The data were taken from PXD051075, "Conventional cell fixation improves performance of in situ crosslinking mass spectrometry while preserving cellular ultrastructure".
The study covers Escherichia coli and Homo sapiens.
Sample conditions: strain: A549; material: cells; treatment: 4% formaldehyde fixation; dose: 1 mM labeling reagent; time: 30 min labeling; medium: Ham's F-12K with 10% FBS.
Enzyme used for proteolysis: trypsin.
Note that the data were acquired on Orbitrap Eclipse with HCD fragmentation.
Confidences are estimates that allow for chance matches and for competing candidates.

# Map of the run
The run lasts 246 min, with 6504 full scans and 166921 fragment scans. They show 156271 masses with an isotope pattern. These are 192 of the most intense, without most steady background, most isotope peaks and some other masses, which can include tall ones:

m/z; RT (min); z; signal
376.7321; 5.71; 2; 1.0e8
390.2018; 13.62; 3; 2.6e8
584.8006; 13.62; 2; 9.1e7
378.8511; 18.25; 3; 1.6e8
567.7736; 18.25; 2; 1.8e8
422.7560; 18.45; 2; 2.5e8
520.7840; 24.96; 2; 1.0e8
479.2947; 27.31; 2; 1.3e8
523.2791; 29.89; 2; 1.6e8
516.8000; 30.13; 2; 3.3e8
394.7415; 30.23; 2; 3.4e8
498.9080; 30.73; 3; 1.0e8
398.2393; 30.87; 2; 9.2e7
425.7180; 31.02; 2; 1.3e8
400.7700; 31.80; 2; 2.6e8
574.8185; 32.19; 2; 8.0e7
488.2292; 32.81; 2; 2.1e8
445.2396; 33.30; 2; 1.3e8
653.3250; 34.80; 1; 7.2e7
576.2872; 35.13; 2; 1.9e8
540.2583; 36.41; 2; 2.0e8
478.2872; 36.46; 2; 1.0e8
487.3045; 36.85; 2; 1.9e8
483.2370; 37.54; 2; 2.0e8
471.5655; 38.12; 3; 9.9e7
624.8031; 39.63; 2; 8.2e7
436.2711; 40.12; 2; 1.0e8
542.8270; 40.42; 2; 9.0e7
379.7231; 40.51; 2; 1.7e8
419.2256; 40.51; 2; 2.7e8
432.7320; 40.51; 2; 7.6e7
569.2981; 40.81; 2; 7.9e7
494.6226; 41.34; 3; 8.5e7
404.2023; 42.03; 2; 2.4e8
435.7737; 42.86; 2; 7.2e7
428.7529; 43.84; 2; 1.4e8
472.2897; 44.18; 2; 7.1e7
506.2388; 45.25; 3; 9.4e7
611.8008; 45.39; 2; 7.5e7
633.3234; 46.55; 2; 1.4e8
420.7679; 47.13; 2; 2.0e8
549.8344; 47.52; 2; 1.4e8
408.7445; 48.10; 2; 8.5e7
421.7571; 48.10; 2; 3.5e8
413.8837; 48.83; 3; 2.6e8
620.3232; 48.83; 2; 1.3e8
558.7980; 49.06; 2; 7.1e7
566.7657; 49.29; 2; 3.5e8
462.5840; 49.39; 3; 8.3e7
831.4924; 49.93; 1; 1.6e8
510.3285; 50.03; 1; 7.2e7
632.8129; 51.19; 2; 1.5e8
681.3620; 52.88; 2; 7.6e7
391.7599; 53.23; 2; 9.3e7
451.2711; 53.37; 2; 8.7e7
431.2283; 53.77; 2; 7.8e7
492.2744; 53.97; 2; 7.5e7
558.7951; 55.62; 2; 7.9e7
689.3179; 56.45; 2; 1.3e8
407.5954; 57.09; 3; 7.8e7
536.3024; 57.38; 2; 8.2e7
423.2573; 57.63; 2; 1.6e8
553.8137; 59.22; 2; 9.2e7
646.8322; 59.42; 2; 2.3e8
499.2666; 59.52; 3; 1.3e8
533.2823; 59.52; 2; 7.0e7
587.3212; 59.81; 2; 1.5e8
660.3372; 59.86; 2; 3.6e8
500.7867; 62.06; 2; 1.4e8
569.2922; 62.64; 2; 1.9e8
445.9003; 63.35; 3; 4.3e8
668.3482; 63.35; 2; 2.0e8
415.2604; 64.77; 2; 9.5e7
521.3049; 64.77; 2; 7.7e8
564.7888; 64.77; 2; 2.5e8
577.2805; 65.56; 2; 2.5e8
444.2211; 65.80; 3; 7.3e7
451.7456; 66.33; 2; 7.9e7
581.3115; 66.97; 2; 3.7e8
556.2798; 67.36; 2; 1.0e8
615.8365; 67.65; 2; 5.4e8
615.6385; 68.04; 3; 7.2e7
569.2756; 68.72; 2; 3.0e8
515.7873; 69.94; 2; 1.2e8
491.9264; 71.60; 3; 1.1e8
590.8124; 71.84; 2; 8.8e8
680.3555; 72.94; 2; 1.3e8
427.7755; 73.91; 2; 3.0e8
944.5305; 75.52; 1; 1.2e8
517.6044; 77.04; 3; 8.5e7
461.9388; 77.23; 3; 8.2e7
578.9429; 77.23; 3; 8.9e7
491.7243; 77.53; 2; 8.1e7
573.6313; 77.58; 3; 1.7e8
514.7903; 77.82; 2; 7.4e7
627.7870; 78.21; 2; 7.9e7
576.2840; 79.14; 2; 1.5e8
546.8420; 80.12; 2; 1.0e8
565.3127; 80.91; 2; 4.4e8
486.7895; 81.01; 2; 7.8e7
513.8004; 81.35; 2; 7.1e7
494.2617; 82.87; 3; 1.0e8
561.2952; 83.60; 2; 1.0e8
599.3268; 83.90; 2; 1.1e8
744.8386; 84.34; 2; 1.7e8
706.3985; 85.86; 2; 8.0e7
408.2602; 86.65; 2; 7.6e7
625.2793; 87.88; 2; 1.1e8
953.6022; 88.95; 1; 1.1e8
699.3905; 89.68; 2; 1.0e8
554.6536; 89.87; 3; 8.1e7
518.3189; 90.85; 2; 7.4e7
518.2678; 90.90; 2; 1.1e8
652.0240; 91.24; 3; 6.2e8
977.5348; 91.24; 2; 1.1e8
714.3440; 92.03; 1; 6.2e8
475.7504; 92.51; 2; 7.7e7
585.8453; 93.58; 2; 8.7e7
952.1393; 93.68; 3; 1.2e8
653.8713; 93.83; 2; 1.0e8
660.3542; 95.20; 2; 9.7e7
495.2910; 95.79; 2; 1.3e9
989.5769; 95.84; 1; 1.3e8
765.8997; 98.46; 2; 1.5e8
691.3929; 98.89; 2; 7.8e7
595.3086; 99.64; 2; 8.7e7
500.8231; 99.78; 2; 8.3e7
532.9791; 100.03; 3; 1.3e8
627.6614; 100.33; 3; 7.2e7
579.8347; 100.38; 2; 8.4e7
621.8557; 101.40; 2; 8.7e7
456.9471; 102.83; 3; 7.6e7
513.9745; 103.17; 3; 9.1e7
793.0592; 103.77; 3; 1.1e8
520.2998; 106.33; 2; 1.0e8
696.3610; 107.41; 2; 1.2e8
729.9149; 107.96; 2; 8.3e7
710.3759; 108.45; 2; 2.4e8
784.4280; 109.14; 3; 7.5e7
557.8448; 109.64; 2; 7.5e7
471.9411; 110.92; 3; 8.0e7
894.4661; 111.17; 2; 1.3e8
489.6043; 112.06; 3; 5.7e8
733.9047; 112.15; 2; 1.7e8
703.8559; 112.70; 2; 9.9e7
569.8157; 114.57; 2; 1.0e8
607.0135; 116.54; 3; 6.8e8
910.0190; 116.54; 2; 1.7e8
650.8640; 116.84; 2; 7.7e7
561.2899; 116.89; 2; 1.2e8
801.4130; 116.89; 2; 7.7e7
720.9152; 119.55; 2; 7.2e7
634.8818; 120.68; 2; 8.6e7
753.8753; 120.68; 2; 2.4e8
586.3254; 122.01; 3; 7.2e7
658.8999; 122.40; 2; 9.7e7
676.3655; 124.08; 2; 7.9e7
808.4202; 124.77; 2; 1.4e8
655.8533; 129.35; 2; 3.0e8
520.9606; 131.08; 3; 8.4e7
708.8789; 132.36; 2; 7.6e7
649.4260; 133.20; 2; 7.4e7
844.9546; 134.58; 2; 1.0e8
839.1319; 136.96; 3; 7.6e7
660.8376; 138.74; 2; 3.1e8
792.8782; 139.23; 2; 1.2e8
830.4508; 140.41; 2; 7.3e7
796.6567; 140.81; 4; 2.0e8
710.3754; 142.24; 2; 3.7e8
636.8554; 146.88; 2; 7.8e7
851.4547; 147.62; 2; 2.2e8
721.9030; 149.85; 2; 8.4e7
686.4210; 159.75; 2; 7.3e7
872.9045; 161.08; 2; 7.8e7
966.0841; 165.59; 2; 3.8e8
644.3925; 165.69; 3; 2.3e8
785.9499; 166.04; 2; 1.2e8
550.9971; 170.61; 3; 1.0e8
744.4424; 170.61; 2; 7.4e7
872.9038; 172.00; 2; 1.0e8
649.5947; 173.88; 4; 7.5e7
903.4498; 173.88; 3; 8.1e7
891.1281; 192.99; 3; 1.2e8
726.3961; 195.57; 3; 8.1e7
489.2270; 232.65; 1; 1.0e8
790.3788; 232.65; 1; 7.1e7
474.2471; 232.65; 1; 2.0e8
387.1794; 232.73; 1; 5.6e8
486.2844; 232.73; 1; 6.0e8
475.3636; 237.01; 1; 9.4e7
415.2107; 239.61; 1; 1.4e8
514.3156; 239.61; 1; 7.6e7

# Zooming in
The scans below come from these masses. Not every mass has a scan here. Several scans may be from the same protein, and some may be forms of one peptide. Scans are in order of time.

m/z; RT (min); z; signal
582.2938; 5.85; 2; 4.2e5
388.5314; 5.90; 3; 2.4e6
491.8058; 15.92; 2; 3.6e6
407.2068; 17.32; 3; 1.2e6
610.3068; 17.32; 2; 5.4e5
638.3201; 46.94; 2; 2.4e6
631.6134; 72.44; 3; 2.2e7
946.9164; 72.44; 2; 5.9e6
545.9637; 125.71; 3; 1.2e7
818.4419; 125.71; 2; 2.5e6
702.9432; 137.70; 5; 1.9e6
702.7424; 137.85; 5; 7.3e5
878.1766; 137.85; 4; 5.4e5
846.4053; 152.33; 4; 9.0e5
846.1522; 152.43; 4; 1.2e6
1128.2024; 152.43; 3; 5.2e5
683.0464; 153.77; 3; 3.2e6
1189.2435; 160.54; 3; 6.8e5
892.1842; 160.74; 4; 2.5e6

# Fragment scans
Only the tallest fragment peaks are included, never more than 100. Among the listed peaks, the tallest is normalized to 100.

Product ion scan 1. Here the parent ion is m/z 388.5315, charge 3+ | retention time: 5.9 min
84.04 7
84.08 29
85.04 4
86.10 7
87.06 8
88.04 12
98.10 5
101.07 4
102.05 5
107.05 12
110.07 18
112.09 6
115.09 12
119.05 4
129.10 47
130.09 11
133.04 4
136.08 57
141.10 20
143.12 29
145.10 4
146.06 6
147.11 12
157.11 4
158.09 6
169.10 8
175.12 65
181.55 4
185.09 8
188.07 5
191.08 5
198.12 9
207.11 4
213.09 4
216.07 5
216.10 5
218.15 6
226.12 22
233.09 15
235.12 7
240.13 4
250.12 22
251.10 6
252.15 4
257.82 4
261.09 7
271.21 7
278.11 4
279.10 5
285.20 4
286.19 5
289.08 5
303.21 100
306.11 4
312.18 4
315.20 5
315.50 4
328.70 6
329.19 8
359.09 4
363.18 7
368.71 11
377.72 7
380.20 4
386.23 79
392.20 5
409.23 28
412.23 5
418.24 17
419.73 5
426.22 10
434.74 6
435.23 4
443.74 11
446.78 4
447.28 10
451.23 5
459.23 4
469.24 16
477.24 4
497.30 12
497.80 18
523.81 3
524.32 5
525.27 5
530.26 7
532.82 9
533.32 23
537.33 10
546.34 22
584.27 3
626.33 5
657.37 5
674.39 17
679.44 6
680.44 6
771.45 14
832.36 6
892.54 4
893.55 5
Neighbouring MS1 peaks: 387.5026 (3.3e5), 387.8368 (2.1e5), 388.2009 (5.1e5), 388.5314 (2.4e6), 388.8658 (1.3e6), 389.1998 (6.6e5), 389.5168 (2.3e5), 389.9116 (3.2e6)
Rank 1: NYDPQKDKR (confidence 0.99)
Annotation: {"175.12": "y1+", "303.21": "y2+", "418.24": "y3+", "546.34": "y4+", "674.39": "y5+", "771.45": "y6+", "386.23": "y6++", "257.82": "y6+++", "443.74": "y7++", "525.27": "y8++", "278.11": "b2+", "157.11": "y1-H2O+", "158.09": "y1-NH3+", "285.20": "y2-H2O+", "286.19": "y2-NH3+", "657.37": "y5-NH3+", "328.70": "y5-H2O++", "329.19": "y5-NH3++", "377.72": "y6-NH3++", "434.74": "y7-H2O++", "435.23": "y7-NH3++", "261.09": "b2-NH3+", "87.06": "a1+", "250.12": "a2+", "185.09": "int DP-CO", "198.12": "int PQ-CO", "213.09": "int DP", "226.12": "int PQ", "251.10": "int YD-CO", "279.10": "int YD", "469.24": "int DPQK", "84.04": "imm. Q-NH3", "84.08": "imm. K-NH3", "88.04": "imm. D", "101.07": "imm. Q", "112.09": "imm. R-NH3", "136.08": "imm. Y"}

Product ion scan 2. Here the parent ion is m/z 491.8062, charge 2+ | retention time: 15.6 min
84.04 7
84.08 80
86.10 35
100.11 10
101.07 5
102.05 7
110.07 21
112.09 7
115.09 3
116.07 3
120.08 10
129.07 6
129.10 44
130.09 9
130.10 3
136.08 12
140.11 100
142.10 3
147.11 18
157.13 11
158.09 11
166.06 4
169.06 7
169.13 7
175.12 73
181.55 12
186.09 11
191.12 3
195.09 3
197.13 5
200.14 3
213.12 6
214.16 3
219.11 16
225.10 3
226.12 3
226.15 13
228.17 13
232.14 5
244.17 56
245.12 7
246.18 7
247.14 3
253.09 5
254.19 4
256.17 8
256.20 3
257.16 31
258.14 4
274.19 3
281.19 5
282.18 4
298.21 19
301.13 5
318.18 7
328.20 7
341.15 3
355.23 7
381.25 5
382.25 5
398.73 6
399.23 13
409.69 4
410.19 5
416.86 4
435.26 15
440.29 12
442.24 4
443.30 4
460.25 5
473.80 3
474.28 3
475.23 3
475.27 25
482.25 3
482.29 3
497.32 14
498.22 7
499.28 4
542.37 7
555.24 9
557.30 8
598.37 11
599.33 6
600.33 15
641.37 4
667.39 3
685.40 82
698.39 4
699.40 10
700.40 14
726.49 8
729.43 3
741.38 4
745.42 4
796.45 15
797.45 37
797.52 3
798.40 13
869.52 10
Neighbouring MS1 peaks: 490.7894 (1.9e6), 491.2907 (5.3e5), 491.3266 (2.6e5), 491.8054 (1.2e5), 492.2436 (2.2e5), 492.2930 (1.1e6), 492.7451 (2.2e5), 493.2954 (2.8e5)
Rank 1: LK[+56.0262]STPRPK (confidence 0.90)
Annotation: {"147.11": "y1+", "244.17": "y2+", "497.32": "y4+", "598.37": "y5+", "685.40": "y6+", "869.52": "y7+", "435.26": "y7++", "298.21": "b2+", "129.10": "y1-H2O+", "130.09": "y1-NH3+", "226.15": "y2-H2O+", "667.39": "y6-H2O+", "281.19": "b2-NH3+", "442.24": "int STPR", "84.08": "imm. K-NH3", "86.10": "imm. L/I", "112.09": "imm. R-NH3"}

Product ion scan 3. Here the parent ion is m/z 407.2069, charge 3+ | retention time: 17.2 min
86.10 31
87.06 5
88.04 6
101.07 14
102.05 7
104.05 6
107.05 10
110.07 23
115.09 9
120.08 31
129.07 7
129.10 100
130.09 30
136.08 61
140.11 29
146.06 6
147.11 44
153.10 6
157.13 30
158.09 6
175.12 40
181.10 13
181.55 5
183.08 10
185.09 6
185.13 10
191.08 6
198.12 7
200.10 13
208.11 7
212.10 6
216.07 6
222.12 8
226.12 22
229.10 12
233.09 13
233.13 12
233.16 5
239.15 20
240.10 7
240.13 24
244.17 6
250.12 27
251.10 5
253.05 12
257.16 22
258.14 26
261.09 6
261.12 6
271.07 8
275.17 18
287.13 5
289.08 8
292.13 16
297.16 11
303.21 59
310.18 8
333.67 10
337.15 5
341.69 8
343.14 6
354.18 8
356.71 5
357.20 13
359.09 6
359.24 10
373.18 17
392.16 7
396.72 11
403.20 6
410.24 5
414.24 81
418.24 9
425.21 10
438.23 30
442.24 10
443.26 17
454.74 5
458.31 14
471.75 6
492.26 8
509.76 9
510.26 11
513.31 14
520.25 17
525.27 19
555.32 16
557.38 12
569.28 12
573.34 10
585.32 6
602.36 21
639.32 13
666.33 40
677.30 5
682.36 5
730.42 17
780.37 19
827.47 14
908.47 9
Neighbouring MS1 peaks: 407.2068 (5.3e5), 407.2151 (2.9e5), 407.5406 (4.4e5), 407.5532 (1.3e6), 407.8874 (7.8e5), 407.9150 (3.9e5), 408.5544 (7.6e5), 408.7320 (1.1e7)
Relative to scan 1, this peptide measures about 56.03 Da heavier. Recurring here: that scan's y1+, y2+ and y3+. Shifted by that mass, divided by the ion's charge: scan 1's y4+ to 602.36, y5+ to 730.42, y6+ to 827.47, y6++ to 414.24, y7++ to 471.75.
Rank 1: NYDPQK[+56.0262]DKR (confidence 0.90)
Annotation: {"175.12": "y1+", "303.21": "y2+", "418.24": "y3+", "602.36": "y4+", "730.42": "y5+", "827.47": "y6+", "414.24": "y6++", "471.75": "y7++", "158.09": "y1-NH3+", "356.71": "y5-H2O++", "357.20": "y5-NH3++", "261.09": "b2-NH3+", "87.06": "a1+", "250.12": "a2+", "410.24": "int PQK[+56.0262]", "525.27": "int DPQK[+56.0262]", "88.04": "imm. D", "101.07": "imm. Q", "136.08": "imm. Y"}

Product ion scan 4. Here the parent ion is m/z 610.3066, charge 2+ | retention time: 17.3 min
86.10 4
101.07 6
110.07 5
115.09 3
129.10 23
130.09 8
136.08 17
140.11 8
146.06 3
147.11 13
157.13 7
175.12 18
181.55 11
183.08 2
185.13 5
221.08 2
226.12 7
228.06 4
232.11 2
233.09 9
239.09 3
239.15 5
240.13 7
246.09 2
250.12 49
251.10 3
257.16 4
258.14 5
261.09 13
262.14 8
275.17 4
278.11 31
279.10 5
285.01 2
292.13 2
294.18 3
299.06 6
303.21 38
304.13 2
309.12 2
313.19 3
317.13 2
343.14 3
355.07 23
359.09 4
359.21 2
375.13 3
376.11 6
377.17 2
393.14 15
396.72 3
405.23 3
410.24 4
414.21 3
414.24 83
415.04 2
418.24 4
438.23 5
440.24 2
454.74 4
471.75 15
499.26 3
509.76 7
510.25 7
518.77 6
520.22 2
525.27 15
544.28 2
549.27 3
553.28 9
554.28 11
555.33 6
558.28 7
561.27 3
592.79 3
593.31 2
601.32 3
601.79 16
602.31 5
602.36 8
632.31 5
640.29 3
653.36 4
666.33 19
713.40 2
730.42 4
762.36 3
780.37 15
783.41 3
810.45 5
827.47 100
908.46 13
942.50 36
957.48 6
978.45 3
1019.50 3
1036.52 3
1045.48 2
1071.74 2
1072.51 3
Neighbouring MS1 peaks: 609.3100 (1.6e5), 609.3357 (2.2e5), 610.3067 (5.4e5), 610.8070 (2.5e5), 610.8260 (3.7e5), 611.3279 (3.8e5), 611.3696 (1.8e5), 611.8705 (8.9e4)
The same neutral mass as scan 3, at another charge and at about the same time. The peaks in common include that scan's y1+, y2+, y3+, y4+, y5+, y6+, y6++ and y7++.
Rank 1: NYDPQK[+56.0262]DKR (confidence 0.90)
Annotation: {"175.12": "y1+", "303.21": "y2+", "418.24": "y3+", "602.36": "y4+", "730.42": "y5+", "827.47": "y6+", "414.24": "y6++", "942.50": "y7+", "471.75": "y7++", "553.28": "y8++", "278.11": "b2+", "393.14": "b3+", "1045.48": "b8+", "713.40": "y5-NH3+", "810.45": "y6-NH3+", "405.23": "y6-H2O++", "544.28": "y8-H2O++", "261.09": "b2-NH3+", "375.13": "b3-H2O+", "376.11": "b3-NH3+", "250.12": "a2+", "601.79": "precursor-NH3++", "226.12": "int PQ", "251.10": "int YD-CO", "279.10": "int YD", "313.19": "int QK[+56.0262]", "410.24": "int PQK[+56.0262]", "525.27": "int DPQK[+56.0262]", "653.36": "int PQK[+56.0262]DK", "101.07": "imm. Q", "136.08": "imm. Y"}

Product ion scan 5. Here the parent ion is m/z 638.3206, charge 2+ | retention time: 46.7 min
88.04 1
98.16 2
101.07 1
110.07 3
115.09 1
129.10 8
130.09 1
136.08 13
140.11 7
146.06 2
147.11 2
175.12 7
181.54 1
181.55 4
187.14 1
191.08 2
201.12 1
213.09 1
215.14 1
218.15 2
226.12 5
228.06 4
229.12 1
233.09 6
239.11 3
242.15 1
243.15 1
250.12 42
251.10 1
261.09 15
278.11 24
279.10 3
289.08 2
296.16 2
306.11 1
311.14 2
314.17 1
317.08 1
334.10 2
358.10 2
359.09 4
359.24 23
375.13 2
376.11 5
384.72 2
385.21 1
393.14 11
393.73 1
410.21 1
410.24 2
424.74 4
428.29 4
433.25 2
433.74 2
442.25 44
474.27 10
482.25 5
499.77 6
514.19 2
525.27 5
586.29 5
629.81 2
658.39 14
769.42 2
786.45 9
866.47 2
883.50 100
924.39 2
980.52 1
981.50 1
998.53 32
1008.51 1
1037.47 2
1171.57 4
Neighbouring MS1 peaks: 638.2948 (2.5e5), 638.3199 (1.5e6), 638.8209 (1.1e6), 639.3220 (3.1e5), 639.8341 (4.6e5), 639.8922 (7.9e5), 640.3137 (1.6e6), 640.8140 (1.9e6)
Relative to scan 3, the neutral mass is about 56.03 Da heavier. The peaks in common include that scan's y1+. Shifted by that mass: that scan's y2+ to 359.24, y3+ to 474.27, y4+ to 658.39, y5+ to 786.45, y6+ to 883.50.
Rank 1: NYDPQK[+56.0262]DK[+56.0262]R (confidence 0.90)
Annotation: {"175.12": "y1+", "359.24": "y2+", "474.27": "y3+", "658.39": "y4+", "786.45": "y5+", "393.73": "y5++", "883.50": "y6+", "442.25": "y6++", "998.53": "y7+", "499.77": "y7++", "278.11": "b2+", "393.14": "b3+", "769.42": "y5-NH3+", "384.72": "y5-H2O++", "385.21": "y5-NH3++", "866.47": "y6-NH3+", "433.25": "y6-H2O++", "433.74": "y6-NH3++", "980.52": "y7-H2O+", "981.50": "y7-NH3+", "261.09": "b2-NH3+", "375.13": "b3-H2O+", "376.11": "b3-NH3+", "250.12": "a2+", "629.81": "precursor-NH3++", "213.09": "int DP", "226.12": "int PQ", "251.10": "int YD-CO", "279.10": "int YD", "410.24": "int PQK[+56.0262]", "525.27": "int DPQK[+56.0262]", "88.04": "imm. D", "101.07": "imm. Q", "136.08": "imm. Y"}

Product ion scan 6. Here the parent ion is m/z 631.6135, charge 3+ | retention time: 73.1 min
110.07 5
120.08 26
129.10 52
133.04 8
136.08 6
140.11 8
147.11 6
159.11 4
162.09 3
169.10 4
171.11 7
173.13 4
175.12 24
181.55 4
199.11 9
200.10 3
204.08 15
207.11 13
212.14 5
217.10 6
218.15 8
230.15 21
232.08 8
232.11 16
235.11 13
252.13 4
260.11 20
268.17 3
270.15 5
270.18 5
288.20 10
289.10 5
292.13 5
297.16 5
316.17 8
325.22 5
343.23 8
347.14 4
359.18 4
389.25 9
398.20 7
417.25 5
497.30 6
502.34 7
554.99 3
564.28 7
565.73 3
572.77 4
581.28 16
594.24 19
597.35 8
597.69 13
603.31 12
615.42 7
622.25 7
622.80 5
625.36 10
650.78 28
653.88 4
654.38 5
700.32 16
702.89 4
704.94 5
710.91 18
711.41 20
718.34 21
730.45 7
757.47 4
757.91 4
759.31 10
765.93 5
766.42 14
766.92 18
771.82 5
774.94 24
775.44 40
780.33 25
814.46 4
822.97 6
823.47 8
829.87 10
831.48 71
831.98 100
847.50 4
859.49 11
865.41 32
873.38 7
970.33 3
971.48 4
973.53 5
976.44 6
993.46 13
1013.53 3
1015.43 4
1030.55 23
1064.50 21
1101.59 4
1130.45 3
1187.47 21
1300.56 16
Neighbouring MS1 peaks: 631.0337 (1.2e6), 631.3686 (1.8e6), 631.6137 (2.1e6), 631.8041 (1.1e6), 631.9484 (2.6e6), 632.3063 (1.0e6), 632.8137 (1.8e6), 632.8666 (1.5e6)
Rank 1: FSVC[+57.0215]VLGDQQHC[+57.0215]DEAK (confidence 0.99)
Annotation: {"147.11": "y1+", "218.15": "y2+", "622.25": "y5+", "759.31": "y6+", "1015.43": "y8+", "1130.45": "y9+", "565.73": "y9++", "1187.47": "y10+", "594.24": "y10++", "1300.56": "y11+", "650.78": "y11++", "700.32": "y12++", "780.33": "y13++", "829.87": "y14++", "873.38": "y15++", "235.11": "b2+", "129.10": "y1-H2O+", "771.82": "y13-NH3++", "217.10": "b2-H2O+", "316.17": "b3-H2O+", "207.11": "a2+", "270.18": "int VLG", "347.14": "int SVC[+57.0215]", "359.18": "int VC[+57.0215]V", "110.07": "imm. H", "120.08": "imm. F", "133.04": "imm. C(cam)"}
Probable second peptide in the scan: C[+57.0215]AGNEDIITLR, 2+, precursor 631.31. Ions: y1+ 175.12, b2+ 232.08, y2+ 288.20, b3+ 289.10, y3+ 389.25, y4+ 502.34, y5+ 615.42, y6+ 730.45, y7+ 859.49, y8+ 973.53, y9+ 1030.55, y10+ 1101.59

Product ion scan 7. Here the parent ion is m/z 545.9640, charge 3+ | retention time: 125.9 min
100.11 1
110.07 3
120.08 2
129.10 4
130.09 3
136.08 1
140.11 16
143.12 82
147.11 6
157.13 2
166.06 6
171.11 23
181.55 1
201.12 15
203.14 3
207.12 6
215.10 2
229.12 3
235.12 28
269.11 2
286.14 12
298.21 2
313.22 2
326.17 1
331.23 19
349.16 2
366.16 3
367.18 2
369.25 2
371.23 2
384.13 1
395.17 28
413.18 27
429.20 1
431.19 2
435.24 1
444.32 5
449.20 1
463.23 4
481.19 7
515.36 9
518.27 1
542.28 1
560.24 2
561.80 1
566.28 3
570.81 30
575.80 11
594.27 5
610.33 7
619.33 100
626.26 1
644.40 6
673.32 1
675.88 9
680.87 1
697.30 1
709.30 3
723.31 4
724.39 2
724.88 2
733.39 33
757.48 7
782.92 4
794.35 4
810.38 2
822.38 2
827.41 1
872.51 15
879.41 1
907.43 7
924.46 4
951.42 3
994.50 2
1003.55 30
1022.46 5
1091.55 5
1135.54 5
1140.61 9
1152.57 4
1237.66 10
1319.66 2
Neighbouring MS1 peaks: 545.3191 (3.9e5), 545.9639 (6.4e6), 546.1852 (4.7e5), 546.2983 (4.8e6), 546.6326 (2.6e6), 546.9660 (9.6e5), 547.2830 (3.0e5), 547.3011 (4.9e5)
Rank 1: AVDIPHMDIEALK[+56.0262]K (confidence 0.90)
Annotation: {"147.11": "y1+", "331.23": "y2+", "444.32": "y3+", "515.36": "y4+", "644.40": "y5+", "757.48": "y6+", "872.51": "y7+", "1003.55": "y8+", "1140.61": "y9+", "570.81": "y9++", "1237.66": "y10+", "619.33": "y10++", "675.88": "y11++", "733.39": "y12++", "782.92": "y13++", "171.11": "b2+", "286.14": "b3+", "129.10": "y1-H2O+", "130.09": "y1-NH3+", "313.22": "y2-H2O+", "561.80": "y9-H2O++", "610.33": "y10-H2O++", "724.39": "y12-H2O++", "724.88": "y12-NH3++", "143.12": "a2+", "201.12": "int DI-CO", "207.12": "int PH-CO", "215.10": "int VD", "229.12": "int DI", "235.12": "int PH", "269.11": "int HM", "298.21": "int LK[+56.0262]", "326.17": "int DIP", "366.16": "int PHM", "369.25": "int ALK[+56.0262]", "384.13": "int HMD", "429.20": "int DIEA", "463.23": "int DIPH", "481.19": "int PHMD", "594.27": "int PHMDI", "723.31": "int PHMDIE", "110.07": "imm. H"}

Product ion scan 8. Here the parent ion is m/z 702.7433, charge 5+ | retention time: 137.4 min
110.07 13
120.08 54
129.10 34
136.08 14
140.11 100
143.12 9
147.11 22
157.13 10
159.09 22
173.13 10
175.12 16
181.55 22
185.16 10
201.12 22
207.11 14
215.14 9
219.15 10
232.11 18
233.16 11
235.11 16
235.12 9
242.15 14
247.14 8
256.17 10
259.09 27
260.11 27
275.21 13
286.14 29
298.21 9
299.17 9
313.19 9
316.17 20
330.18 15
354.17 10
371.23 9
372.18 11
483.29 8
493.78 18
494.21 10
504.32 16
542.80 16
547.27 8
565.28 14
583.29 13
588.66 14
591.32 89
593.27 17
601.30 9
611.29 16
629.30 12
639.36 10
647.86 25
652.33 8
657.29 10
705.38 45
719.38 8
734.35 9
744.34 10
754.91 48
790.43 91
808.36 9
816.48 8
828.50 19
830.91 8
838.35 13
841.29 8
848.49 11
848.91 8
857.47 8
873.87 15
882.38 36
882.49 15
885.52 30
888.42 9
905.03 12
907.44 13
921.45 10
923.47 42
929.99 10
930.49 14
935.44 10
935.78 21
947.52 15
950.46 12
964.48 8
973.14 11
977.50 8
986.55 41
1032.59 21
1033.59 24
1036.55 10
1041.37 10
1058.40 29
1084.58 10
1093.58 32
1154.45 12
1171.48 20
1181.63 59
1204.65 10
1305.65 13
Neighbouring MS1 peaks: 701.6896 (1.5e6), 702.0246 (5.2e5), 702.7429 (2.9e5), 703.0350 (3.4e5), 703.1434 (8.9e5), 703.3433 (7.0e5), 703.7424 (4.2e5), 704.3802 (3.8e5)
Rank 1: FSVC[+57.0215]VLGDQQHC[+57.0215]DEAK[+56.0262]AVDIPHMDIEALKK (confidence 0.90)
Annotation: {"147.11": "y1+", "275.21": "y2+", "816.48": "y7+", "947.52": "y8+", "1084.58": "y9+", "542.80": "y9++", "1181.63": "y10+", "591.32": "y10++", "647.86": "y11++", "705.38": "y12++", "754.91": "y13++", "790.43": "y14++", "882.49": "y15++", "588.66": "y15+++", "935.44": "y24+++", "973.14": "y25+++", "235.11": "b2+", "494.21": "b4+", "593.27": "b5+", "838.35": "b14++", "873.87": "b15++", "129.10": "y1-H2O+", "930.49": "y8-NH3+", "316.17": "b3-H2O+", "207.11": "a2+", "565.28": "a5+", "286.14": "int LGD", "110.07": "imm. H", "120.08": "imm. F", "935.78": "y24+++ M+1"}

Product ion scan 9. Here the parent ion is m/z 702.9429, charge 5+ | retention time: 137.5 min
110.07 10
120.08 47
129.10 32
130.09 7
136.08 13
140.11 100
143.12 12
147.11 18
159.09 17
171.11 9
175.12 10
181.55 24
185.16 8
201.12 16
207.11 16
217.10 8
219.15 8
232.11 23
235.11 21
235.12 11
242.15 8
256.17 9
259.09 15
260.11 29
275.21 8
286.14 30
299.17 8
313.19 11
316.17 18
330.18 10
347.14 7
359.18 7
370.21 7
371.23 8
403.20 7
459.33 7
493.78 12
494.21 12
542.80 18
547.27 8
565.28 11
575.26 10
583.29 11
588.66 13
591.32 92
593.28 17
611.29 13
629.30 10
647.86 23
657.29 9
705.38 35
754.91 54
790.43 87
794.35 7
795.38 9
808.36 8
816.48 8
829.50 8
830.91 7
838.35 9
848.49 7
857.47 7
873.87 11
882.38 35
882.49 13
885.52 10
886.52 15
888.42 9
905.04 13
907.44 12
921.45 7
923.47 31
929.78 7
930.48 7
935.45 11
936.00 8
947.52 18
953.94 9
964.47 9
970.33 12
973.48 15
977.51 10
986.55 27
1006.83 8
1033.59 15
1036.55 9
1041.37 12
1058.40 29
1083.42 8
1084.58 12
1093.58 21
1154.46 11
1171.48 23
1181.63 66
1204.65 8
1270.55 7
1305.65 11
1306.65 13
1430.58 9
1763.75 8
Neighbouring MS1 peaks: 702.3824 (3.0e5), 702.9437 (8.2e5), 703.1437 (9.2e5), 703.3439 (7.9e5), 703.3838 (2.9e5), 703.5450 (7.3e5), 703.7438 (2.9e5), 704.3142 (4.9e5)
Rank 1: FSVC[+57.0215]VLGDQQHC[+57.0215]DEAK[+56.0262]AVDIPHMDIEALKK selected as M+1 (confidence 0.90)
Annotation: {"147.11": "y1+", "275.21": "y2+", "459.33": "y4+", "816.48": "y7+", "947.52": "y8+", "1084.58": "y9+", "542.80": "y9++", "1181.63": "y10+", "591.32": "y10++", "647.86": "y11++", "705.38": "y12++", "754.91": "y13++", "790.43": "y14++", "882.49": "y15++", "588.66": "y15+++", "935.45": "y24+++", "235.11": "b2+", "494.21": "b4+", "593.28": "b5+", "838.35": "b14++", "873.87": "b15++", "129.10": "y1-H2O+", "130.09": "y1-NH3+", "217.10": "b2-H2O+", "316.17": "b3-H2O+", "575.26": "b5-H2O+", "207.11": "a2+", "565.28": "a5+", "143.12": "int LG-CO", "171.11": "int LG", "232.11": "int VC[+57.0215]-CO", "235.12": "int PH", "256.17": "int AK[+56.0262]", "260.11": "int VC[+57.0215]", "286.14": "int LGD", "347.14": "int SVC[+57.0215]", "359.18": "int VC[+57.0215]V", "110.07": "imm. H", "120.08": "imm. F"}

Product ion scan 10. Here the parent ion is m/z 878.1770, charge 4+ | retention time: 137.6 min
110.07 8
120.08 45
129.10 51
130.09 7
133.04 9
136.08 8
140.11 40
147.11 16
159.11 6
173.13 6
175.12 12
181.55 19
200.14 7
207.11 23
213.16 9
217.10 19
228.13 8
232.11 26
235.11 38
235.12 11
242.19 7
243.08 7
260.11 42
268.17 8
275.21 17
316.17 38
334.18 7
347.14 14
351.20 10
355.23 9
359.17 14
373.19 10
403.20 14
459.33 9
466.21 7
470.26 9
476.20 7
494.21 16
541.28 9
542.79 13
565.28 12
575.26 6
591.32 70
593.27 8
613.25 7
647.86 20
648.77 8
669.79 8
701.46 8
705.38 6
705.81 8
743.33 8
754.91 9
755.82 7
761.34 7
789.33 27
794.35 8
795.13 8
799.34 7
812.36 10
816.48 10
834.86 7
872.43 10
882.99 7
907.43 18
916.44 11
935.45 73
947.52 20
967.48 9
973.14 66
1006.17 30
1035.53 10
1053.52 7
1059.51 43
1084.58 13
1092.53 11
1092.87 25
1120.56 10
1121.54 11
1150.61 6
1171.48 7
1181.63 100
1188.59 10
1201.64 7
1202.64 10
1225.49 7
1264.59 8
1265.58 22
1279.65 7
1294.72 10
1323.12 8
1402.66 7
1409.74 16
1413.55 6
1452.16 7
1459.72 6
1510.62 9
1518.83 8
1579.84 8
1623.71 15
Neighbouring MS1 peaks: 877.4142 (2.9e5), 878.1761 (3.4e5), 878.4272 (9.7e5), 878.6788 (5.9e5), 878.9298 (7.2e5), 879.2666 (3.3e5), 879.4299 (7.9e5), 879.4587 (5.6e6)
The same neutral mass as scan 8, at another charge and at about the same time. The peaks in common include that scan's y9++, y10+, y10++, y11++, y12++, y13++, y24+++ and y25+++.
Rank 1: FSVC[+57.0215]VLGDQQHC[+57.0215]DEAK[+56.0262]AVDIPHMDIEALKK (confidence 0.80)
Annotation: {"147.11": "y1+", "275.21": "y2+", "459.33": "y4+", "701.46": "y6+", "816.48": "y7+", "947.52": "y8+", "1084.58": "y9+", "542.79": "y9++", "1181.63": "y10+", "591.32": "y10++", "1294.72": "y11+", "647.86": "y11++", "1409.74": "y12+", "705.38": "y12++", "754.91": "y13++", "1579.84": "y14+", "1188.59": "y20++", "916.44": "y23+++", "1402.66": "y24++", "935.45": "y24+++", "973.14": "y25+++", "1006.17": "y26+++", "1059.51": "y27+++", "1092.53": "y28+++", "1121.54": "y29+++", "235.11": "b2+", "334.18": "b3+", "494.21": "b4+", "593.27": "b5+", "129.10": "y1-H2O+", "130.09": "y1-NH3+", "217.10": "b2-H2O+", "316.17": "b3-H2O+", "476.20": "b4-H2O+", "575.26": "b5-H2O+", "207.11": "a2+", "466.21": "a4+", "565.28": "a5+", "213.16": "int VL", "232.11": "int VC[+57.0215]-CO", "235.12": "int PH", "242.19": "int LK", "260.11": "int VC[+57.0215]", "347.14": "int SVC[+57.0215]", "355.23": "int K[+56.0262]AV", "359.17": "int VC[+57.0215]V", "373.19": "int C[+57.0215]VL", "470.26": "int K[+56.0262]AVD", "110.07": "imm. H", "120.08": "imm. F", "133.04": "imm. C(cam)", "1092.87": "y28+++ M+1"}

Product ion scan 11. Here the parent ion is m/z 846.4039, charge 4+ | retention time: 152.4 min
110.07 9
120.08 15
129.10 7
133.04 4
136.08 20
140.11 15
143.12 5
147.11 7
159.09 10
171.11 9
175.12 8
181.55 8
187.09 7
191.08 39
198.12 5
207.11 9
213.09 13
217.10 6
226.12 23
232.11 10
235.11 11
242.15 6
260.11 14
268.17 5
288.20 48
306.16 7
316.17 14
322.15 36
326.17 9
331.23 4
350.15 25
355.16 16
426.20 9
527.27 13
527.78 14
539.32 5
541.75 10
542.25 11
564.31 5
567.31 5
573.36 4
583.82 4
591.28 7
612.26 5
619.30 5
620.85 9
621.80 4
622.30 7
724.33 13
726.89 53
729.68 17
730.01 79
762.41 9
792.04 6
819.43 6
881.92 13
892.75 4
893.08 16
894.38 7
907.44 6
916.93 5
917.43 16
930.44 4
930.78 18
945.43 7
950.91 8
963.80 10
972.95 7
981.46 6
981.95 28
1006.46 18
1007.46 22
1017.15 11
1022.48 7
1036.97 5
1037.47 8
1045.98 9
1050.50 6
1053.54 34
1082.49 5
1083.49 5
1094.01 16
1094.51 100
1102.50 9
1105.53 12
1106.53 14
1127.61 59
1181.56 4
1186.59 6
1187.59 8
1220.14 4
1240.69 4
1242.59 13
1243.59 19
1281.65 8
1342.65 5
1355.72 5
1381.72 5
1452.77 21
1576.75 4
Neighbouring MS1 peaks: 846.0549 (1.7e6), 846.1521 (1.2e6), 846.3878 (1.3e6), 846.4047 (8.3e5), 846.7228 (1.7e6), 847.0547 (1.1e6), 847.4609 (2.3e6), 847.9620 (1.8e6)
Rank 1: FSVC[+57.0215]VLGDQQHC[+57.0215]DEAK[+56.0262]AVDIPHMDIEALK selected as M+1 (confidence 0.40)
Annotation: {"147.11": "y1+", "331.23": "y3+", "573.36": "y5+", "819.43": "y7+", "1053.54": "y9+", "527.27": "y9++", "583.82": "y10++", "1281.65": "y11+", "892.75": "y23+++", "930.44": "y24+++", "235.11": "b2+", "1006.46": "b9+", "129.10": "y1-H2O+", "1243.59": "y21-H2O++", "217.10": "b2-H2O+", "316.17": "b3-H2O+", "207.11": "a2+", "110.07": "imm. H", "120.08": "imm. F", "133.04": "imm. C(cam)", "527.78": "y9++ M+1", "893.08": "y23+++ M+1", "930.78": "y24+++ M+1", "1007.46": "b9+ M+1"}

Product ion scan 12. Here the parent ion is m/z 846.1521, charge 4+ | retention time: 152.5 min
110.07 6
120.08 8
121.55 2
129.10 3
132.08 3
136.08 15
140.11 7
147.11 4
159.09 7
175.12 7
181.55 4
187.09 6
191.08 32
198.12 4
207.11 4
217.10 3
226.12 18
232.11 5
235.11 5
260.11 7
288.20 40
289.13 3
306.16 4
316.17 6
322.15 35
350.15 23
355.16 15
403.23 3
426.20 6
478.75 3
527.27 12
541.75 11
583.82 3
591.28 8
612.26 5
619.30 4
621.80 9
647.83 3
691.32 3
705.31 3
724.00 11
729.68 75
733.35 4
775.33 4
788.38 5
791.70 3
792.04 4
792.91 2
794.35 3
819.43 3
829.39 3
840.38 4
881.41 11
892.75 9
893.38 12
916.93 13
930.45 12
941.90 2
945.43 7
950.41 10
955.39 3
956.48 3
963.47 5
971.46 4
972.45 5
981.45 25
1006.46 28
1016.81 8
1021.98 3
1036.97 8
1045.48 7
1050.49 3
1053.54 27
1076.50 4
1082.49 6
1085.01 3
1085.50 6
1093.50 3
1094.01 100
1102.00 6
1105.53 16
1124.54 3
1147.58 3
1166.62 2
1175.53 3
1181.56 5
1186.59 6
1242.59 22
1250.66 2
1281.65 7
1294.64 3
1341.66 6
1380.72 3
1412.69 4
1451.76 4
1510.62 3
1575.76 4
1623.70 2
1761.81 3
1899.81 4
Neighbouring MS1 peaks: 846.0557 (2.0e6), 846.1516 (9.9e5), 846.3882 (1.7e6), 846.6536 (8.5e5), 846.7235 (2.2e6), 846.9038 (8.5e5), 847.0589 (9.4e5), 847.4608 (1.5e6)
Relative to scan 8, this peptide measures about 128.10 Da lighter. The peaks in common include that scan's b2+ and y1+. Moved by the same mass, divided by the ion's charge: scan 8's y8+ to 819.43 (y7+ here), y9+ to 956.48 (y8+ here), y9++ to 478.75 (y8++ here), y10+ to 1053.54 (y9+ here), y10++ to 527.27 (y9++ here).
Rank 1: FSVC[+57.0215]VLGDQQHC[+57.0215]DEAK[+56.0262]AVDIPHMDIEALK (confidence 0.80)
Annotation: {"147.11": "y1+", "819.43": "y7+", "956.48": "y8+", "478.75": "y8++", "1053.54": "y9+", "527.27": "y9++", "1166.62": "y10+", "583.82": "y10++", "1281.65": "y11+", "1380.72": "y12+", "1451.76": "y13+", "1124.54": "y19++", "892.75": "y23+++", "930.45": "y24+++", "963.47": "y25+++", "1016.81": "y26+++", "235.11": "b2+", "1006.46": "b9+", "129.10": "y1-H2O+", "217.10": "b2-H2O+", "316.17": "b3-H2O+", "207.11": "a2+", "110.07": "imm. H", "120.08": "imm. F"}

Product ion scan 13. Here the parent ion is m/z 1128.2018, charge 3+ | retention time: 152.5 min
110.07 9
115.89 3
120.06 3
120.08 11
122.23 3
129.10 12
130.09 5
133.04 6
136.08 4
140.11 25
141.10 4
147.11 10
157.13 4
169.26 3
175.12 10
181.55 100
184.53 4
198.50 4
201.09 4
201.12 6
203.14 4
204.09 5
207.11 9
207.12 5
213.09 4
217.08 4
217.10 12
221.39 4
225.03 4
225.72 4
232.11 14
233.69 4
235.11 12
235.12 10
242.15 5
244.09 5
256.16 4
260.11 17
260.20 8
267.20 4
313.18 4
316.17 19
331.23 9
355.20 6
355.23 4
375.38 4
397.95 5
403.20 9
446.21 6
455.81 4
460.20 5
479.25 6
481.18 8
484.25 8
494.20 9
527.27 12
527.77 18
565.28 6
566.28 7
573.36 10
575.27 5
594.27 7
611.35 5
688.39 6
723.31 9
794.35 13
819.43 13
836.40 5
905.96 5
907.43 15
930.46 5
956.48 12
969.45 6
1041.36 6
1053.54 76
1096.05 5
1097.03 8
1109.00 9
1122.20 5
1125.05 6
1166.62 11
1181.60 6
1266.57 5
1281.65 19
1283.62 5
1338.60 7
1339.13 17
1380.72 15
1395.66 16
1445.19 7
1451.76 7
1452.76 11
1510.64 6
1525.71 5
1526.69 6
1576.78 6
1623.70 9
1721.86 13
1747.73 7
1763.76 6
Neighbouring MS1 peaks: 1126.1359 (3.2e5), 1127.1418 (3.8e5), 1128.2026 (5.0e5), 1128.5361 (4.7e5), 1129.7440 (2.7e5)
Rank 1: FSVC[+57.0215]VLGDQQHC[+57.0215]DEAK[+57.0215]AVDIPHMDIEALK (confidence 0.45); or FSVC[+57.0215]VLGDQQH[+57.0215]C[+57.0215]DEAKAVDIPHMDIEALK (confidence 0.15); or FSVC[+57.0215]VLGDQQHC[+57.0215]D[+57.0215]EAKAVDIPHMDIEALK (confidence 0.05)
The site of the modification is ambiguous.
Annotation under the best match: {"147.11": "y1+", "260.20": "y2+", "331.23": "y3+", "573.36": "y5+", "688.39": "y6+", "819.43": "y7+", "956.48": "y8+", "1053.54": "y9+", "527.27": "y9++", "1166.62": "y10+", "1281.65": "y11+", "1380.72": "y12+", "1451.76": "y13+", "1125.05": "y19++", "1339.13": "y23++", "1395.66": "y24++", "1445.19": "y25++", "235.11": "b2+", "494.20": "b4+", "1109.00": "b19++", "1526.69": "b26++", "129.10": "y1-H2O+", "130.09": "y1-NH3+", "217.10": "b2-H2O+", "316.17": "b3-H2O+", "575.27": "b5-H2O+", "207.11": "a2+", "1122.20": "precursor-H2O+++", "446.21": "int SVC[+57.0215]V", "481.18": "int PHMD", "594.27": "int PHMDI", "723.31": "int PHMDIE", "110.07": "imm. H", "120.08": "imm. F", "133.04": "imm. C(cam)", "1452.76": "y13+ M+1"}

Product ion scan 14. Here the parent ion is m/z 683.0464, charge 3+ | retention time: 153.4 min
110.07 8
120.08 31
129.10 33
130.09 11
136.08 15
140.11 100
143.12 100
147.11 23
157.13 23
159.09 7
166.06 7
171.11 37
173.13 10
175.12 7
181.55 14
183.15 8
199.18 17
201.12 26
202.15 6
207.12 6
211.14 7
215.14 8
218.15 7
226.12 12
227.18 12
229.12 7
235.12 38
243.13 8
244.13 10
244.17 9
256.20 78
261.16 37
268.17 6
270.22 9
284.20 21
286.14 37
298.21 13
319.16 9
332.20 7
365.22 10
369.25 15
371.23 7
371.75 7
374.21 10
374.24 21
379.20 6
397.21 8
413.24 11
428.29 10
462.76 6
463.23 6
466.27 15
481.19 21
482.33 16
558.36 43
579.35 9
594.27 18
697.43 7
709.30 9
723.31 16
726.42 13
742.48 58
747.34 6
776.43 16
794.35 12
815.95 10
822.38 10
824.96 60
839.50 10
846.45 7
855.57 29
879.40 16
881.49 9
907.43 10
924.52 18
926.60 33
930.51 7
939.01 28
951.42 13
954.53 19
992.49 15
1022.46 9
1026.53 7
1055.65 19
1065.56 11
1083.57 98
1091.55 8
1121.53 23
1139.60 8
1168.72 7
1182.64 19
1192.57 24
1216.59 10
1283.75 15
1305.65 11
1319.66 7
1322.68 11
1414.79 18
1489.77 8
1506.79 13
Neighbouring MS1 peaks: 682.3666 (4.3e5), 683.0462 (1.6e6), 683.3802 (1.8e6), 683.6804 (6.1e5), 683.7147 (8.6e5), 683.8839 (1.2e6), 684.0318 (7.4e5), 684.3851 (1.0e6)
Against scan 7, the neutral mass is about 411.25 Da heavier. Shared peaks include that scan's b2+, b3+ and y1+. Shifted by that mass: that scan's y2+ to 742.48 (y5+ here), y3+ to 855.57 (y6+ here), y4+ to 926.60 (y7+ here), y5+ to 1055.65 (y8+ here), y6+ to 1168.72 (y9+ here).
Rank 1: AVDIPHMDIEALK[+56.0262]K[+56.0262]LNK (confidence 0.90)
Annotation: {"147.11": "y1+", "261.16": "y2+", "374.24": "y3+", "558.36": "y4+", "742.48": "y5+", "371.75": "y5++", "855.57": "y6+", "428.29": "y6++", "926.60": "y7+", "1055.65": "y8+", "1168.72": "y9+", "1283.75": "y10+", "1414.79": "y11+", "776.43": "y12++", "824.96": "y13++", "881.49": "y14++", "939.01": "y15++", "171.11": "b2+", "286.14": "b3+", "879.40": "b8+", "992.49": "b9+", "1121.53": "b10+", "1192.57": "b11+", "1305.65": "b12+", "1489.77": "b13+", "129.10": "y1-H2O+", "130.09": "y1-NH3+", "244.13": "y2-NH3+", "815.95": "y13-H2O++", "930.51": "y15-NH3++", "143.12": "a2+", "183.15": "int IP-CO", "201.12": "int DI-CO", "207.12": "int PH-CO", "211.14": "int IP", "215.14": "int IE-CO", "229.12": "int DI", "235.12": "int PH", "243.13": "int IE", "270.22": "int LK[+56.0262]-CO", "298.21": "int LK[+56.0262]", "369.25": "int K[+56.0262]K[+56.0262]", "463.23": "int DIPH", "481.19": "int PHMD", "482.33": "int LK[+56.0262]K[+56.0262]", "594.27": "int PHMDI", "723.31": "int PHMDIE", "110.07": "imm. H"}

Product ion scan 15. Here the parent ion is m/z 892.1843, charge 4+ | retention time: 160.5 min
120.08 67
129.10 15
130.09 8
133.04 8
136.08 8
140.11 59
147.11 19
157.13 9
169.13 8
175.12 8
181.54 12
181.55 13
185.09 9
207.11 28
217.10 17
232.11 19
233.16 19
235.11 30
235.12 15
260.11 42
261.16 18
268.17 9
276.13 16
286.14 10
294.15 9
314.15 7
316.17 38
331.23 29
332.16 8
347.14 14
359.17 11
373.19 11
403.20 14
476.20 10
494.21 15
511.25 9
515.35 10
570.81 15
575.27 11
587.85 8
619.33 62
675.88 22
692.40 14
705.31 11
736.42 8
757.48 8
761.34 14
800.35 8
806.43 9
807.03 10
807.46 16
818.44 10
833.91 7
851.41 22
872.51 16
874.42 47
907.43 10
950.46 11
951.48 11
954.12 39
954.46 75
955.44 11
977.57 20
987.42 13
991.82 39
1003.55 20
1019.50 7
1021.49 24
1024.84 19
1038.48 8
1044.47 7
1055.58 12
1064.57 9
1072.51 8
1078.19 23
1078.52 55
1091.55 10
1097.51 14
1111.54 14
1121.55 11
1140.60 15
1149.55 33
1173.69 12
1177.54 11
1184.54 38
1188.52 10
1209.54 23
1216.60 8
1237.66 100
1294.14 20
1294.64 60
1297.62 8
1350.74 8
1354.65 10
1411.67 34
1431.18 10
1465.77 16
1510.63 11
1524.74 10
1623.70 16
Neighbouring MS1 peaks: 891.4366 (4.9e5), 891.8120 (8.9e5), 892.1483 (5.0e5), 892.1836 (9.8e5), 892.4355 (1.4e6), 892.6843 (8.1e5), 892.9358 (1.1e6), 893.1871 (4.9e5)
Against scan 8, this peptide measures about 56.03 Da heavier. Shared peaks include that scan's b2+, b4+ and y1+. Moved by the same mass, divided by the ion's charge: that scan's y2+ to 331.23, y7+ to 872.51, y8+ to 1003.55, y9+ to 1140.60, y9++ to 570.81.
Rank 1: FSVC[+57.0215]VLGDQQHC[+57.0215]DEAK[+56.0262]AVDIPHMDIEALK[+56.0262]K (confidence 0.75)
Annotation: {"147.11": "y1+", "331.23": "y2+", "515.35": "y4+", "757.48": "y6+", "872.51": "y7+", "1003.55": "y8+", "1140.60": "y9+", "570.81": "y9++", "1237.66": "y10+", "619.33": "y10++", "1350.74": "y11+", "675.88": "y11++", "1465.77": "y12+", "818.44": "y14++", "1216.60": "y20++", "954.12": "y24+++", "991.82": "y25+++", "1024.84": "y26+++", "1078.19": "y27+++", "235.11": "b2+", "494.21": "b4+", "129.10": "y1-H2O+", "130.09": "y1-NH3+", "217.10": "b2-H2O+", "316.17": "b3-H2O+", "476.20": "b4-H2O+", "575.27": "b5-H2O+", "207.11": "a2+", "286.14": "int LGD", "347.14": "int SVC[+57.0215]", "359.17": "int VC[+57.0215]V", "373.19": "int C[+57.0215]VL", "120.08": "imm. F", "133.04": "imm. C(cam)", "954.46": "y24+++ M+1", "1078.52": "y27+++ M+1"}

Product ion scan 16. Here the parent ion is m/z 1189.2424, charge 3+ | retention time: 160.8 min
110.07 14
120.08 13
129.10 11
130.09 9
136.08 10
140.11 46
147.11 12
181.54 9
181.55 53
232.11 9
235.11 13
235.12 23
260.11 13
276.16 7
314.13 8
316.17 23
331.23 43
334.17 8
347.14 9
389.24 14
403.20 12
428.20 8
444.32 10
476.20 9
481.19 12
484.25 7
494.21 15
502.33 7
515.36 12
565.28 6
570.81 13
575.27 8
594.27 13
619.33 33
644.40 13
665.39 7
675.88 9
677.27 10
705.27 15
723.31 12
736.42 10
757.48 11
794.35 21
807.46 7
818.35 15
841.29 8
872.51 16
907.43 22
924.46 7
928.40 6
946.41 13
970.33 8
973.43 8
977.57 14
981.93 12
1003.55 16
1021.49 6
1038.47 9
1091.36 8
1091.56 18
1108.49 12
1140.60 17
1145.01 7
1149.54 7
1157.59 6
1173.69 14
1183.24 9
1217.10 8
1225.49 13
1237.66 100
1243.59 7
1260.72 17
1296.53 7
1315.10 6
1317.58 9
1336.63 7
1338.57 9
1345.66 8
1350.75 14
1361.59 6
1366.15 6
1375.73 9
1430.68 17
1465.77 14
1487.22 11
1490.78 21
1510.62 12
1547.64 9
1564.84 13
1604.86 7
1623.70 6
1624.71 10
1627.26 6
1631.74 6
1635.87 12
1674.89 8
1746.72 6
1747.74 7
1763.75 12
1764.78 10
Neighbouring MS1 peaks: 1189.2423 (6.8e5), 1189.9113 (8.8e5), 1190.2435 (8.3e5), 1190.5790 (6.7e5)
Relative to scan 8, the neutral mass is about 56.03 Da heavier. Recurring here: scan 8's b2+, b4+ and y1+. Shifted by that mass, divided by the ion's charge: scan 8's y2+ to 331.23, y7+ to 872.51, y8+ to 1003.55, y9+ to 1140.60, y9++ to 570.81.
Rank 1: FSVC[+57.0215]VLGDQQHC[+57.0215]DEAK[+56.0262]AVDIPHMDIEALK[+56.0262]K (confidence 0.85)
Annotation: {"147.11": "y1+", "331.23": "y2+", "444.32": "y3+", "515.36": "y4+", "644.40": "y5+", "757.48": "y6+", "872.51": "y7+", "1003.55": "y8+", "1140.60": "y9+", "570.81": "y9++", "1237.66": "y10+", "619.33": "y10++", "1350.75": "y11+", "675.88": "y11++", "1465.77": "y12+", "1564.84": "y13+", "1635.87": "y14+", "1430.68": "y24++", "1487.22": "y25++", "235.11": "b2+", "334.17": "b3+", "494.21": "b4+", "1746.72": "b15+", "1108.49": "b19++", "129.10": "y1-H2O+", "130.09": "y1-NH3+", "316.17": "b3-H2O+", "476.20": "b4-H2O+", "575.27": "b5-H2O+", "1183.24": "precursor-H2O+++", "232.11": "int VC[+57.0215]-CO", "235.12": "int PH", "260.11": "int VC[+57.0215]", "347.14": "int SVC[+57.0215]", "481.19": "int PHMD", "594.27": "int PHMDI", "723.31": "int PHMDIE", "110.07": "imm. H", "120.08": "imm. F"}

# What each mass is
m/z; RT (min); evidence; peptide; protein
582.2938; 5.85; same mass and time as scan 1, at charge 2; NYDPQKDKR; RPL10A
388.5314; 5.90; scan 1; NYDPQKDKR; RPL10A
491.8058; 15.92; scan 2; LK[+56.0262]STPRPK; RPL10A
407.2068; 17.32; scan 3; NYDPQK[+56.0262]DKR; RPL10A
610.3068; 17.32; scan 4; NYDPQK[+56.0262]DKR; RPL10A
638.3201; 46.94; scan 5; NYDPQK[+56.0262]DK[+56.0262]R; RPL10A
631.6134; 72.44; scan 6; FSVC[+57.0215]VLGDQQHC[+57.0215]DEAK; RPL10A
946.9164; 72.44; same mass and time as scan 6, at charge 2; FSVC[+57.0215]VLGDQQHC[+57.0215]DEAK; RPL10A
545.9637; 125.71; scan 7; AVDIPHMDIEALK[+56.0262]K; RPL10A
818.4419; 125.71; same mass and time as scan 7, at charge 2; AVDIPHMDIEALK[+56.0262]K; RPL10A
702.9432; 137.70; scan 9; FSVC[+57.0215]VLGDQQHC[+57.0215]DEAK[+56.0262]AVDIPHMDIEALKK selected as M+1; RPL10A
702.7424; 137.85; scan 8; FSVC[+57.0215]VLGDQQHC[+57.0215]DEAK[+56.0262]AVDIPHMDIEALKK; RPL10A
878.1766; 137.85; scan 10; FSVC[+57.0215]VLGDQQHC[+57.0215]DEAK[+56.0262]AVDIPHMDIEALKK (uncertain); RPL10A, if the peptide is right
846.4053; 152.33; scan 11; FSVC[+57.0215]VLGDQQHC[+57.0215]DEAK[+56.0262]AVDIPHMDIEALK selected as M+1 (only a guess); RPL10A, if the peptide is right
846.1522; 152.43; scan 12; FSVC[+57.0215]VLGDQQHC[+57.0215]DEAK[+56.0262]AVDIPHMDIEALK (uncertain); RPL10A, if the peptide is right
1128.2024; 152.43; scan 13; FSVC[+57.0215]VLGDQQHC[+57.0215]DEAK[+57.0215]AVDIPHMDIEALK (only a guess); RPL10A, if the peptide is right
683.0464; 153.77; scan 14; AVDIPHMDIEALK[+56.0262]K[+56.0262]LNK; RPL10A
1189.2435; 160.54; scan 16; FSVC[+57.0215]VLGDQQHC[+57.0215]DEAK[+56.0262]AVDIPHMDIEALK[+56.0262]K; RPL10A
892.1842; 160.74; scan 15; FSVC[+57.0215]VLGDQQHC[+57.0215]DEAK[+56.0262]AVDIPHMDIEALK[+56.0262]K (uncertain); RPL10A, if the peptide is right

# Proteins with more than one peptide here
- Scans 1, 2, 3, 4, 5, 6, 7, 8, 9, 14 and 16: 6 peptides of Large ribosomal subunit protein uL1 (RPL10A, P62906). These scans cover residues 40-48 and 55-95 of its 217 residues. Scans 10, 11, 12, 13 and 15 may belong here too.